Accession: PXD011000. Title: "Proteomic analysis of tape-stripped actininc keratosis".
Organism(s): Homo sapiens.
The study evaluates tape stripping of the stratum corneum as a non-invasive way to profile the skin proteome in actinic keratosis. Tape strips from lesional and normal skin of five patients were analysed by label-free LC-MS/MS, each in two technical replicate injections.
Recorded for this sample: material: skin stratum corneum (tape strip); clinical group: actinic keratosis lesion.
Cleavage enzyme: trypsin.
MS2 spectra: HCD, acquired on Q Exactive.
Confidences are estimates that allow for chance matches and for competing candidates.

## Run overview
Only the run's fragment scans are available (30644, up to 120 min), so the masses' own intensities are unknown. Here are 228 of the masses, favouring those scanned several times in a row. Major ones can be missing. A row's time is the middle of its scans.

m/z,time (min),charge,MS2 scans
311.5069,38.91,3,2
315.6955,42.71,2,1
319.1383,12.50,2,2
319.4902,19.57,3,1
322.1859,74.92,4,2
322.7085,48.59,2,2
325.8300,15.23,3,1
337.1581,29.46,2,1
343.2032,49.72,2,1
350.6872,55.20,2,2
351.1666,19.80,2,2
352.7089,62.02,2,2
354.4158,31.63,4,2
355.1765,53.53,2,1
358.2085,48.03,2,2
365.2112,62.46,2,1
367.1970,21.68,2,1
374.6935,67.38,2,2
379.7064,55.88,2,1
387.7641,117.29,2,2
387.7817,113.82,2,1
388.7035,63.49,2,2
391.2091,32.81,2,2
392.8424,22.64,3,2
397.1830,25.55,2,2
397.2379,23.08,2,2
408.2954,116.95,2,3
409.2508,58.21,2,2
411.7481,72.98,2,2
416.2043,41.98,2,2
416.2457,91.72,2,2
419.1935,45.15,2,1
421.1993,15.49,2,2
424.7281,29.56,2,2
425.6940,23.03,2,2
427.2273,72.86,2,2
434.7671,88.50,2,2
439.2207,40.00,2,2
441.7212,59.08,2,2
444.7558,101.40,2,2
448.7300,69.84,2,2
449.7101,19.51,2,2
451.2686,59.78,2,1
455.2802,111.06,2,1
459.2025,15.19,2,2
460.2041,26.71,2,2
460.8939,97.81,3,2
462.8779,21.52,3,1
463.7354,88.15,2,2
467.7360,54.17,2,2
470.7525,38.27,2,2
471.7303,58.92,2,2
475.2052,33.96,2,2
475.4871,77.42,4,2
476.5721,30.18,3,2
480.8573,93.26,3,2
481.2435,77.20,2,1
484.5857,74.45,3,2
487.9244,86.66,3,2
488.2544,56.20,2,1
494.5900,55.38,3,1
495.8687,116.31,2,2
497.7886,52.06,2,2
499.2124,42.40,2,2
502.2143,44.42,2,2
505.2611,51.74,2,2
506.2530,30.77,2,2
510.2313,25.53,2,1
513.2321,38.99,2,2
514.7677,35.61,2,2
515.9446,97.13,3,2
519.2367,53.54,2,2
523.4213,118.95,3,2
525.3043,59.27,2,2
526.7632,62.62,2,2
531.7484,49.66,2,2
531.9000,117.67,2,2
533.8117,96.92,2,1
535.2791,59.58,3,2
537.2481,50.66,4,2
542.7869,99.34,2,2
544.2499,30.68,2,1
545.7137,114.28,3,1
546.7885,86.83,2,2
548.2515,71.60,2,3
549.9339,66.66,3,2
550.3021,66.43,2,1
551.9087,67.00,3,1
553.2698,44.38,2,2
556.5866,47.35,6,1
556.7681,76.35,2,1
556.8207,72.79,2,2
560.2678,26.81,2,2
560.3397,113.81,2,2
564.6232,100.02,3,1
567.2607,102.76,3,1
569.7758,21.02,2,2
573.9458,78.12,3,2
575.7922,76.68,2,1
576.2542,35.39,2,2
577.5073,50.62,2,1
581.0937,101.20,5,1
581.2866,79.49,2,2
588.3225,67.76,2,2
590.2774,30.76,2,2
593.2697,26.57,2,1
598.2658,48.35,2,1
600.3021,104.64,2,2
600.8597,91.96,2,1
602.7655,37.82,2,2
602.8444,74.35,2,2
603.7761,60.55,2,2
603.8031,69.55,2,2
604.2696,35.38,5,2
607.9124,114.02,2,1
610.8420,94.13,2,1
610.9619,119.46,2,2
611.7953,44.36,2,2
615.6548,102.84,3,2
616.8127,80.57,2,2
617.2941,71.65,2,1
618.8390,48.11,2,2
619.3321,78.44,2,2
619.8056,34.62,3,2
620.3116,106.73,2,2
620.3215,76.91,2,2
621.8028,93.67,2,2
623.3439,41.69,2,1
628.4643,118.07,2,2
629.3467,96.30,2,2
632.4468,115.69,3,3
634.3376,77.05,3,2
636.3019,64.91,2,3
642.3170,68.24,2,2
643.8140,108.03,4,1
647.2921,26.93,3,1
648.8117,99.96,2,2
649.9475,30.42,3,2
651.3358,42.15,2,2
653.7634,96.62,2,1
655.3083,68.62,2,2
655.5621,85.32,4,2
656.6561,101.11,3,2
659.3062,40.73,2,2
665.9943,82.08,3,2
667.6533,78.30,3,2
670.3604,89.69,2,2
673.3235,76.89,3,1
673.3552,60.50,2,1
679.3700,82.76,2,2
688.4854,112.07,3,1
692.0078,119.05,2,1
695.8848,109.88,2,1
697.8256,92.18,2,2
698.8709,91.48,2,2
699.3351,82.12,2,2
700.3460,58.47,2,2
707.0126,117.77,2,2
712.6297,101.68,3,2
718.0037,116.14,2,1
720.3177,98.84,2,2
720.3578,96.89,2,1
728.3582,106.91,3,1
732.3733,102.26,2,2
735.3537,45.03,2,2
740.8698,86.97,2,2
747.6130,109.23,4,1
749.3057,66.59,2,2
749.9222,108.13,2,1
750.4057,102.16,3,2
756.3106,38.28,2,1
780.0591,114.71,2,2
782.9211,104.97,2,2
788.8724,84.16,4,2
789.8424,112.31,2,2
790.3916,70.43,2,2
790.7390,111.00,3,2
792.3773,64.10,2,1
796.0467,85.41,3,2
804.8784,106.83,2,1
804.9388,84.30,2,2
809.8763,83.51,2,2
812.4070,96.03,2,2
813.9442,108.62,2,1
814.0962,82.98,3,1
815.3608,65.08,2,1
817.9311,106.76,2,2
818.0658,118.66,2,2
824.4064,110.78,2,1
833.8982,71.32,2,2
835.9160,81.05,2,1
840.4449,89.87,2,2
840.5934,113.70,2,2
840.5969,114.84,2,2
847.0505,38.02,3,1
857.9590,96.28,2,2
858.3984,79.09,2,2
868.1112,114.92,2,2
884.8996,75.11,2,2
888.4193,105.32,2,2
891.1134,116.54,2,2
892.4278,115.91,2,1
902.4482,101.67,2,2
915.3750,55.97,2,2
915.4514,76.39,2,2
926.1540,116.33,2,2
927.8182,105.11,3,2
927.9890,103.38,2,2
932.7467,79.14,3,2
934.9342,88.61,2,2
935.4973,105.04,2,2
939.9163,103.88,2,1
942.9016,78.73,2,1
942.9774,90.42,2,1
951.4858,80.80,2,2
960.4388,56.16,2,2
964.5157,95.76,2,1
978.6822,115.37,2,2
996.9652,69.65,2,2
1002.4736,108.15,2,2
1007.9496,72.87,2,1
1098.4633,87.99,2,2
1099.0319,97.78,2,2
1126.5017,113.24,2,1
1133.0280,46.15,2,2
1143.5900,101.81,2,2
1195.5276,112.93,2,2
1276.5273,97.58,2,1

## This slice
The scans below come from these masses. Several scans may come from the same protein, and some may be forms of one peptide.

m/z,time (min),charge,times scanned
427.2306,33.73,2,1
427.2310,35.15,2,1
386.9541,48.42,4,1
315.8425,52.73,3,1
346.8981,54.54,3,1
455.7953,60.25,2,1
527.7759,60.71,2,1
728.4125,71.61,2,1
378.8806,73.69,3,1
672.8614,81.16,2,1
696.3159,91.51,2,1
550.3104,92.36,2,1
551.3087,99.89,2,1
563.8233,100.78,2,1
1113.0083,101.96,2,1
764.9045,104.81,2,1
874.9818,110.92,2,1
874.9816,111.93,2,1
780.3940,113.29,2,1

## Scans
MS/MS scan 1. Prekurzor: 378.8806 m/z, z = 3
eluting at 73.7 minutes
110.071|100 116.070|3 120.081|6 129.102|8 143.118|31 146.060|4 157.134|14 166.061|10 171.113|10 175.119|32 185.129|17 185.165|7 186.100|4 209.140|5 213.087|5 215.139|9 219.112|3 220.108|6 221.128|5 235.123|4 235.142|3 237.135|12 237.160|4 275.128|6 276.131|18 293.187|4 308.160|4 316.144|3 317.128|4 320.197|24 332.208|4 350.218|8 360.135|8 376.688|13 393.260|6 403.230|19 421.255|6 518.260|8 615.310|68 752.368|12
Assignments: 175.119: y1 | 403.230: y3 | 518.260: y4 | 615.310: y5 | 308.160: y5++ | 752.368: y6 | 376.688: y6++ | 171.113: b2 | 143.118: a2 | 157.134: AL-CO internal | 185.129: AL internal | 209.140: VH-CO internal | 213.087: PD internal | 237.135: VH internal | 350.218: LVH internal | 421.255: ALVH internal | 110.071: imm H
Best match: VALVHPDLDR (high, 99%)
From: Eukaryotic translation initiation factor 6 (EIF6, P56537)

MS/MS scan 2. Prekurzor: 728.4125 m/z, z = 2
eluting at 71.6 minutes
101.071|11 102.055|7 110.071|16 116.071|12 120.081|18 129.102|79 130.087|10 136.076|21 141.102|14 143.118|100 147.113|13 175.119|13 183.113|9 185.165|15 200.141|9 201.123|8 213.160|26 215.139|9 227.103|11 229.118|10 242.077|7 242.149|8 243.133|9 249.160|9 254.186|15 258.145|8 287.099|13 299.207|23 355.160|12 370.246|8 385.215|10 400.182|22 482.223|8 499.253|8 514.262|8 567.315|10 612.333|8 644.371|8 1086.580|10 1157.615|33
Assignments: 147.113: y1 | 644.371: y5 | 1086.580: y9 | 1157.615: y10 | 299.207: b2 | 370.246: b3 | 129.102: y1-H2O | 130.087: y1-NH3 | 258.145: y2-NH3 | 514.262: y4-NH3 | 143.118: a1 | 101.071: imm Q | 102.055: imm E
Best match: (+57.02)-LKAEAELLQQQK (very low, 35%); else none of these (medium, 65%)
From: Plectin (PLEC, Q15149), if the peptide is right

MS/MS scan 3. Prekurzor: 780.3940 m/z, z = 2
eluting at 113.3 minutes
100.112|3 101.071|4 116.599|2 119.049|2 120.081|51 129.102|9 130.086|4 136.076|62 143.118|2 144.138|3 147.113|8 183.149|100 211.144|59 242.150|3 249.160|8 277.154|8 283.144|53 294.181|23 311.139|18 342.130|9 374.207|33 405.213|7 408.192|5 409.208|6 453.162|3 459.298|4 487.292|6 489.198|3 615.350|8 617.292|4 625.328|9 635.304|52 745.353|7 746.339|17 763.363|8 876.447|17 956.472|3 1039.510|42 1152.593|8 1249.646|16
Assignments: 147.113: y1 | 294.181: y2 | 409.208: y3 | 635.304: y5 | 763.363: y6 | 876.447: y7 | 1039.510: y8 | 1152.593: y9 | 1249.646: y10 | 625.328: y10++ | 311.139: b2 | 408.192: b3 | 129.102: y1-H2O | 130.086: y1-NH3 | 277.154: y2-NH3 | 617.292: y5-H2O | 745.353: y6-H2O | 746.339: y6-NH3 | 283.144: a2 | 183.149: PI-CO internal | 211.144: PI internal | 242.150: IQ internal | 342.130: PED internal | 374.207: YPI internal | 405.213: YIQ internal | 487.292: PIYI internal | 489.198: PEDF internal | 615.350: PIYIQ internal | 101.071: imm Q | 120.081: imm F | 136.076: imm Y
Best match: FYPIYIQPEDFK (high, 99%)
From: N-fatty-acyl-amino acid synthase/hydrolase PM20D1 (PM20D1, Q6GTS8)

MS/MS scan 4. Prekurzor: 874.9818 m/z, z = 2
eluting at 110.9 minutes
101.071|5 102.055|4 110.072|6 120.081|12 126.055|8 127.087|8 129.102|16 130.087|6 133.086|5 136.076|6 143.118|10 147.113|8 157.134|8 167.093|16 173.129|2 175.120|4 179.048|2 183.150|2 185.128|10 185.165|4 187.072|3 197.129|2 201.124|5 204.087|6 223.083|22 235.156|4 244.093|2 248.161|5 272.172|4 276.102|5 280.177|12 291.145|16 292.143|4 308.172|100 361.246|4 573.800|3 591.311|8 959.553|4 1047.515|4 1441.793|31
Assignments: 147.113: y1 | 248.161: y2 | 361.246: y3 | 1441.793: y13 | 308.172: b2 | 1047.515: b9 | 573.800: b10++ | 129.102: y1-H2O | 130.087: y1-NH3 | 143.118: a1 | 280.177: a2 | 173.129: TV-CO internal | 201.124: TV internal | 292.143: HPG internal | 101.071: imm Q | 102.055: imm E | 110.072: imm H
Best match: (+57.02)-IHPGQTVQEVLELTK (low, 55%); else IH(+57.02)PGQTVQEVLELTK (very low, 15%); else none of these (very low, 30%)
Same sequence; the site is what is uncertain.
From: N-fatty-acyl-amino acid synthase/hydrolase PM20D1 (PM20D1, Q6GTS8), if the peptide is right

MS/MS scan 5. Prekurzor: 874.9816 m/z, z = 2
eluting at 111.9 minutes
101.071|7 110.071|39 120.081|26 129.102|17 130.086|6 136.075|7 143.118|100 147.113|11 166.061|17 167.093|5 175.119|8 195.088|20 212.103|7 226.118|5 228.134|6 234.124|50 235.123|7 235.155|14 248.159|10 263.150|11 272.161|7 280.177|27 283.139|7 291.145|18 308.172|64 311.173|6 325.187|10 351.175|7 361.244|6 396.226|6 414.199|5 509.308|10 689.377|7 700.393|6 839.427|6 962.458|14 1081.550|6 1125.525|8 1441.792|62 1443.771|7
Assignments: 147.113: y1 | 248.159: y2 | 361.244: y3 | 1441.792: y13 | 308.172: b2 | 129.102: y1-H2O | 130.086: y1-NH3 | 280.177: a2 | 283.139: PGQ internal | 101.071: imm Q | 110.071: imm H
Best match: IH(+57.02)PGQTVQEVLELTK (very low, 20%); else (+57.02)-IHPGQTVQEVLELTK (very low, 20%); else none of these (low, 60%)
Same sequence; the site is what is uncertain.
From: N-fatty-acyl-amino acid synthase/hydrolase PM20D1 (PM20D1, Q6GTS8), if the peptide is right

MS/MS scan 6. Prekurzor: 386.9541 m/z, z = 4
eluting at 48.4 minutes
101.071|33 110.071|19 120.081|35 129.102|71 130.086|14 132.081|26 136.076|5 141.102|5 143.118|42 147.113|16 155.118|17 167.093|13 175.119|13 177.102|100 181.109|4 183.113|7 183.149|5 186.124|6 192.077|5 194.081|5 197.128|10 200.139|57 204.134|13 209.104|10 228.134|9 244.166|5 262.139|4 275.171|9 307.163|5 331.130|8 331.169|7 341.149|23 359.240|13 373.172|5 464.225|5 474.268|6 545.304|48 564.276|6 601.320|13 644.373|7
Assignments: no ion series assigned
Best match: unidentified

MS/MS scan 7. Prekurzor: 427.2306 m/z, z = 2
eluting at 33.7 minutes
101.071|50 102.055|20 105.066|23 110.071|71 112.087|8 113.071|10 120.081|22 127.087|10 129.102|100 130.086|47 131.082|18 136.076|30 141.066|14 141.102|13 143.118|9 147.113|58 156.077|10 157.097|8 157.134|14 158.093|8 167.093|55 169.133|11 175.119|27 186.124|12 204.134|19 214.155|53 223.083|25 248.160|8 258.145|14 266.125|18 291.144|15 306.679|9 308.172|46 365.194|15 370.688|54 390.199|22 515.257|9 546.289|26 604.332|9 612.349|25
Assignments: 147.113: y1 | 390.199: y3 | 546.289: y5 | 370.688: y6++ | 308.172: b2 | 365.194: b3 | 129.102: y1-H2O | 130.086: y1-NH3 | 258.145: y2-H2O | 102.055: imm E | 110.071: imm H
Best match: IH(+57.02)GVNEK (fairly high, 90%)
From: N-fatty-acyl-amino acid synthase/hydrolase PM20D1 (PM20D1, Q6GTS8)

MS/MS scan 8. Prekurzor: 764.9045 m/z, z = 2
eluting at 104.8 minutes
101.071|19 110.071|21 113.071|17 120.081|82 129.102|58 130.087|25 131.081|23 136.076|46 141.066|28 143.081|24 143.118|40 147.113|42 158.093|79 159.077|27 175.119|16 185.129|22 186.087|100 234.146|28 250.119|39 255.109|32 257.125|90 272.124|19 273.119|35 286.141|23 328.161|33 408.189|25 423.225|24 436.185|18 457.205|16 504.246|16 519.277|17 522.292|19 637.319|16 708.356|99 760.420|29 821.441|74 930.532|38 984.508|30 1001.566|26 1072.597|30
Assignments: 147.113: y1 | 234.146: y2 | 519.277: y5 | 760.420: y7 | 930.532: y9 | 1001.566: y10 | 1072.597: y11 | 186.087: b2 | 257.125: b3 | 328.161: b4 | 457.205: b5 | 129.102: y1-H2O | 130.087: y1-NH3 | 158.093: a2 | 272.124: AAE internal | 286.141: DAV internal | 101.071: imm Q
Best match: (+57.02)-GAAAEAAGILQDAVSK (medium, 75%); else none of these (very low, 25%)
From: Huntingtin-interacting protein 1-related protein (HIP1R, O75146), if the peptide is right

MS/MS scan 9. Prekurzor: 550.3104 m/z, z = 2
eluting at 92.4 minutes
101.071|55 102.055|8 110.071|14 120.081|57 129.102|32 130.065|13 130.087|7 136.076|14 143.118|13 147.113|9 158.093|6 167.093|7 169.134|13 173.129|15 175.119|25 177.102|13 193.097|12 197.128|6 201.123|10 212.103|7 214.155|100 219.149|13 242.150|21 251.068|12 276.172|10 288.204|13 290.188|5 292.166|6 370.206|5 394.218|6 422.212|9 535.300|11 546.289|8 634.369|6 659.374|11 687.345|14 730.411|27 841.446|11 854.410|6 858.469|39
Assignments: 175.119: y1 | 288.204: y2 | 546.289: y4 | 659.374: y5 | 730.411: y6 | 858.469: y7 | 242.150: b2 | 370.206: b3 | 158.093: y1-NH3 | 841.446: y7-NH3 | 101.071: a1 | 214.155: a2 | 102.055: imm E
Best match: (+57.02)-ALQALEELR (medium, 65%); else none of these (very low, 35%)
From: Plectin (PLEC, Q15149), if the peptide is right

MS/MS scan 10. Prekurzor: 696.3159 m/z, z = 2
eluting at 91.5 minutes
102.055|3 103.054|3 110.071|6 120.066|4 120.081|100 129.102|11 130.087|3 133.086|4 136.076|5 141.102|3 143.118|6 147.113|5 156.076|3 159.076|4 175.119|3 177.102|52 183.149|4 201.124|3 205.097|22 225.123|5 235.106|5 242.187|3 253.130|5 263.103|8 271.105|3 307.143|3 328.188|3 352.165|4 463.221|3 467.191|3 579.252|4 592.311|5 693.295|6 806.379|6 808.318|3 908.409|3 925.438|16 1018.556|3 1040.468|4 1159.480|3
Assignments: 120.066: y1 | 925.438: y8 | 463.221: y8++ | 1040.468: y9 | 205.097: b2 | 352.165: b3 | 467.191: b4 | 1159.480: b10 | 102.055: y1-H2O | 908.409: y8-NH3 | 177.102: a2 | 235.106: FD-CO internal | 263.103: FD internal | 579.252: PNTHE internal | 693.295: PNTHEN internal | 110.071: imm H | 120.081: imm F
Best match: GFFDPNTHENLT (medium, 75%); else none of these (very low, 25%)
From: Plectin (PLEC, Q15149) (or a close relative), if the peptide is right

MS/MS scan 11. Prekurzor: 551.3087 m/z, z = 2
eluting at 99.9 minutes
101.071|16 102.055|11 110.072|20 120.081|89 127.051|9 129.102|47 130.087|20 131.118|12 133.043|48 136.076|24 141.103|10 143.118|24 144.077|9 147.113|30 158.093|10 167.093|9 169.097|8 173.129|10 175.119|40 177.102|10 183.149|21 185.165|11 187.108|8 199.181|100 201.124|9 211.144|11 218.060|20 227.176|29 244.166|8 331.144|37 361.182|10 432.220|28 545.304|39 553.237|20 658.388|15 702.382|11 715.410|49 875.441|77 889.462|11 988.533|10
Assignments: 175.119: y1 | 361.182: y2 | 432.220: y3 | 545.304: y4 | 658.388: y5 | 715.410: y6 | 875.441: y7 | 988.533: y8 | 227.176: b2 | 158.093: y1-NH3 | 199.181: a2 | 218.060: C(+57.02)G internal | 331.144: LC(+57.02)G internal | 133.043: imm C(cam)
Best match: LLC(+57.02)GLLAE(+57.02)R (fairly high, 90%)
From: Macrophage migration inhibitory factor (MIF, P14174)

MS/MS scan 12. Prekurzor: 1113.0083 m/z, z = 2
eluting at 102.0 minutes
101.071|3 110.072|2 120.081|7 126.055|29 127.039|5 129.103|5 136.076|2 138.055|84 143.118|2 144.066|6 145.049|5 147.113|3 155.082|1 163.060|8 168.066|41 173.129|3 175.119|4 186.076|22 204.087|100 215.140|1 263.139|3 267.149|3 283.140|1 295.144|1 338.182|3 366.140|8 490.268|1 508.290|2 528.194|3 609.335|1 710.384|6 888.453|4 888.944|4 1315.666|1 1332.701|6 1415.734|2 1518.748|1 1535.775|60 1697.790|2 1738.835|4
Assignments: 175.119: y1 | 338.182: y2 | 508.290: y4 | 609.335: y5 | 710.384: y6 | 295.144: b2 | 267.149: a2 | 138.055: oxonium HexNAc fragment | 144.066: oxonium HexNAc fragment | 168.066: oxonium HexNAc-2H2O | 186.076: oxonium HexNAc-H2O | 204.087: oxonium HexNAc | 366.140: oxonium HexHexNAc | 528.194: oxonium Hex2HexNAc | 1332.701: Y0 | 1535.775: Y1 | 215.140: LT internal | 120.081: imm F | 136.076: imm Y
Best match: FFTN(+892.32)LTTGIYR (fairly high, 90%)
From: N-fatty-acyl-amino acid synthase/hydrolase PM20D1 (PM20D1, Q6GTS8)

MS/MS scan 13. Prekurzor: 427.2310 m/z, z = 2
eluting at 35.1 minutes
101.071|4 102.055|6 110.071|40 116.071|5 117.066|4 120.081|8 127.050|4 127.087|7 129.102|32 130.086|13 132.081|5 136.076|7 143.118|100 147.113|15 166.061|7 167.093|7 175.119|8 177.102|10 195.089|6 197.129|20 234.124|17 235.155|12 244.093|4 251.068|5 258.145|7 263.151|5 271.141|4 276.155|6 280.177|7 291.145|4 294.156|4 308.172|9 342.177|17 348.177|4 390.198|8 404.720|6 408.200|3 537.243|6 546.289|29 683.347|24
The same precursor as scan 7. A modification may sit on another residue here, which would move the fragments between the two sites. The peaks in common include that scan's b2, y1, y3 and y5.
Assignments: 147.113: y1 | 276.155: y2 | 390.198: y3 | 546.289: y5 | 683.347: y6 | 342.177: y6++ | 308.172: b2 | 129.102: y1-H2O | 130.086: y1-NH3 | 258.145: y2-H2O | 143.118: a1 | 280.177: a2 | 167.093: HG-CO internal | 195.089: HG internal | 244.093: NE internal | 271.141: GVN internal | 294.156: HGV internal | 408.200: HGVN internal | 102.055: imm E | 110.071: imm H
Best match: (+57.02)-IHGVNEK (fairly high, 90%)
From: N-fatty-acyl-amino acid synthase/hydrolase PM20D1 (PM20D1, Q6GTS8)

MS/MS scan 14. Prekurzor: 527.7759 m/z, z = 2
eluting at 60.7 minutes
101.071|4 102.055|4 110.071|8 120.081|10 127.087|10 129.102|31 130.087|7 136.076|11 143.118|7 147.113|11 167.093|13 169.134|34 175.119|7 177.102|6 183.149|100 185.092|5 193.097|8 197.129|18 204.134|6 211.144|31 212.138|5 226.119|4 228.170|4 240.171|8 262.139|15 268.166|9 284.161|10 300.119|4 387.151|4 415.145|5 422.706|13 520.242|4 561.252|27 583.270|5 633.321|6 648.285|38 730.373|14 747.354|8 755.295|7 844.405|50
Assignments: 147.113: y1 | 262.139: y2 | 561.252: y5 | 648.285: y6 | 747.354: y7 | 844.405: y8 | 422.706: y8++ | 211.144: b2 | 129.102: y1-H2O | 130.087: y1-NH3 | 183.149: a2 | 169.134: PV-CO internal | 185.092: SP internal | 197.129: PV internal | 284.161: PVS internal | 300.119: PSD internal | 387.151: SPSD internal | 415.145: PSDD internal | 583.270: PVSPSD internal
Best match: PLPVSPSDDK (high, 99%)
From: N-fatty-acyl-amino acid synthase/hydrolase PM20D1 (PM20D1, Q6GTS8)

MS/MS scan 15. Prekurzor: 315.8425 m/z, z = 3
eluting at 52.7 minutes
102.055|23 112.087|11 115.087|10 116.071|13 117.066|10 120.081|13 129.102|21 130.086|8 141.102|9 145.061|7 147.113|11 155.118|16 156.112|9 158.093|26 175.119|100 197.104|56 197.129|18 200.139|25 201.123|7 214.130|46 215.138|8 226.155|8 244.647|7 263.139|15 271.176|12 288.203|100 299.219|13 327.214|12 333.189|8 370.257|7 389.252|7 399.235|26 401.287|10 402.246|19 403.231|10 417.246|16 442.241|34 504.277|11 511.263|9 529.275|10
Assignments: 175.119: y1 | 288.203: y2 | 417.246: y3 | 504.277: y4 | 214.130: b2 | 327.214: b3 | 442.241: b4 | 529.275: b5 | 158.093: y1-NH3 | 271.176: y2-NH3 | 399.235: y3-H2O | 197.104: b2-NH3 | 511.263: b5-H2O | 299.219: a3 | 102.055: imm E | 112.087: imm R-NH3
Best match: GRLDSELR (fairly high, 90%)
From: Keratin, type II cytoskeletal 6A (KRT6A, P02538) (or a close relative)

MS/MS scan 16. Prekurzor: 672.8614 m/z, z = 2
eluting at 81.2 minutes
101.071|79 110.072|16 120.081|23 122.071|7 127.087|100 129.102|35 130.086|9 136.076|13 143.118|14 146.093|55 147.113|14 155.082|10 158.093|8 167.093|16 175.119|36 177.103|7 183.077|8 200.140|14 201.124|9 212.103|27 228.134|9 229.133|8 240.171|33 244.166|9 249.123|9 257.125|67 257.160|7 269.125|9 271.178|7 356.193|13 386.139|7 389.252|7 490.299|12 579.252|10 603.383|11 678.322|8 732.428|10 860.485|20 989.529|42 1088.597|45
Assignments: 175.119: y1 | 389.252: y3 | 490.299: y4 | 603.383: y5 | 732.428: y6 | 860.485: y7 | 989.529: y8 | 1088.597: y9 | 257.125: b2 | 356.193: b3 | 158.093: y1-NH3 | 271.178: y2-NH3 | 101.071: a1 | 229.133: a2 | 200.140: QV-CO internal | 228.134: QV internal
Best match: (+57.02)-AQVEQELTTLR (medium, 70%); else none of these (very low, 30%)
From: Plectin (PLEC, Q15149), if the peptide is right

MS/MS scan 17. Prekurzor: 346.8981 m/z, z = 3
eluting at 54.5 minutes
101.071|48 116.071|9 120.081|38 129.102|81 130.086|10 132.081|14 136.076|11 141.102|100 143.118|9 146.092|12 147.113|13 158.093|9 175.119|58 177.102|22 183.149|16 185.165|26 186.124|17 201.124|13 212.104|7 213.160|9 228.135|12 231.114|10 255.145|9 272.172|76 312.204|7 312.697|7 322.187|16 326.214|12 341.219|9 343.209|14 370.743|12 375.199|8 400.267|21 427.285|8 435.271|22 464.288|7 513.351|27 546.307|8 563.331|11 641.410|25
Assignments: 175.119: y1 | 272.172: y2 | 400.267: y3 | 513.351: y4 | 641.410: y5 | 370.743: y6++ | 158.093: y1-NH3 | 255.145: y2-NH3 | 312.697: y5-NH3++ | 141.102: b3-H2O++ | 341.219: parent-NH3+++ | 228.135: VQ internal | 101.071: imm Q
Best match: KAVVQLKPR (high, 99%)
From: Plectin (PLEC, Q15149)

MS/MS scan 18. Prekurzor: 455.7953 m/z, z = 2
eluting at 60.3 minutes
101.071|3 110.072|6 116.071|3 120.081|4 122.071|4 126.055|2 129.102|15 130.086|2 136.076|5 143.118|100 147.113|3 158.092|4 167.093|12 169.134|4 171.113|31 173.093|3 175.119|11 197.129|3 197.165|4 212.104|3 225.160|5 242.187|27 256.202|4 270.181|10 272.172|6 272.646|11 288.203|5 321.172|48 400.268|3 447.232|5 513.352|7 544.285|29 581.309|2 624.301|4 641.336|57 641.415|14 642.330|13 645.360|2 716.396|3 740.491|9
Compared with scan 17, the neutral mass is about 128.10 Da lighter. Recurring here: that scan's y1, y2, y3, y4 and y5.
Assignments: 175.119: y1 | 272.172: y2 | 400.268: y3 | 513.352: y4 | 641.415: y5 | 171.113: b2 | 270.181: b3 | 158.092: y1-NH3 | 143.118: a2 | 242.187: a3 | 101.071: imm Q
Best match: AVVQLKPR (high, 99%)
From: Plectin (PLEC, Q15149)

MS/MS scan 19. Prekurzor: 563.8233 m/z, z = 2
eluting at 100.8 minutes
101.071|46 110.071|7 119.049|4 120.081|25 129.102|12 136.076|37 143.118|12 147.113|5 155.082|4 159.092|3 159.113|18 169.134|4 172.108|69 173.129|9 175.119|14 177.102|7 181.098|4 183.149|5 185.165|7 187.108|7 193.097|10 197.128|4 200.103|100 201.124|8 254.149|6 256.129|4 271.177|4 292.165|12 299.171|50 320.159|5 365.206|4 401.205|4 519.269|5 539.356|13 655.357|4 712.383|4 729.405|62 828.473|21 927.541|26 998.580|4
Assignments: 175.119: y1 | 519.269: y4 | 729.405: y6 | 365.206: y6++ | 828.473: y7 | 927.541: y8 | 998.580: y9 | 200.103: b2 | 299.171: b3 | 712.383: y6-NH3 | 101.071: a1 | 172.108: a2 | 271.177: a3 | 169.134: VP-CO internal | 197.128: VP internal | 159.092: imm W
Best match: (+57.02)-AAVVPLGTWR (fairly high, 85%); else none of these (very low, 15%)
From: 3-beta-hydroxysteroid-Delta(8),Delta(7)-isomerase (EBP, Q15125)

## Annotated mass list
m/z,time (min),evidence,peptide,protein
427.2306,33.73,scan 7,IH(+57.02)GVNEK,PM20D1
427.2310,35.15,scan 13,(+57.02)-IHGVNEK,PM20D1
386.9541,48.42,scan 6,unassigned,-
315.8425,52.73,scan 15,GRLDSELR,KRT6A (or a close relative)
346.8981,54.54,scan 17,KAVVQLKPR,PLEC
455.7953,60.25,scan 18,AVVQLKPR,PLEC
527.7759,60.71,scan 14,PLPVSPSDDK,PM20D1
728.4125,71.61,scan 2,(+57.02)-LKAEAELLQQQK (only a guess),"PLEC, if the peptide is right"
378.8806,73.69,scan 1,VALVHPDLDR,EIF6
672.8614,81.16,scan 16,(+57.02)-AQVEQELTTLR (uncertain),"PLEC, if the peptide is right"
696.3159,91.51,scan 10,GFFDPNTHENLT (uncertain),"PLEC (or a close relative), if the peptide is right"
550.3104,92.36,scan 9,(+57.02)-ALQALEELR (uncertain),"PLEC, if the peptide is right"
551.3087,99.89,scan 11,LLC(+57.02)GLLAE(+57.02)R,MIF
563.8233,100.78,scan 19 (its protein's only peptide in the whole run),(+57.02)-AAVVPLGTWR,EBP (rests on one peptide)
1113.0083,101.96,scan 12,FFTN(+892.32)LTTGIYR,PM20D1
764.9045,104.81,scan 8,(+57.02)-GAAAEAAGILQDAVSK (uncertain),"HIP1R, if the peptide is right"
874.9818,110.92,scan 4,(+57.02)-IHPGQTVQEVLELTK (uncertain),"PM20D1, if the peptide is right"
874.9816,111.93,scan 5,IH(+57.02)PGQTVQEVLELTK (only a guess),"PM20D1, if the peptide is right"
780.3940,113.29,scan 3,FYPIYIQPEDFK,PM20D1

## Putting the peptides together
- Scans 3, 7, 12, 13 and 14: 4 peptides of N-fatty-acyl-amino acid synthase/hydrolase PM20D1 (PM20D1, Q6GTS8). These scans cover residues 396-405, 439-461 and 463-469 of its 502 residues. Scans 4 and 5 may belong here too.
- Scans 17 and 18: 2 peptides of Plectin (PLEC, Q15149). These scans cover residues 926-934 of its 4684 residues. Scans 2, 9, 10 and 16 may belong here too.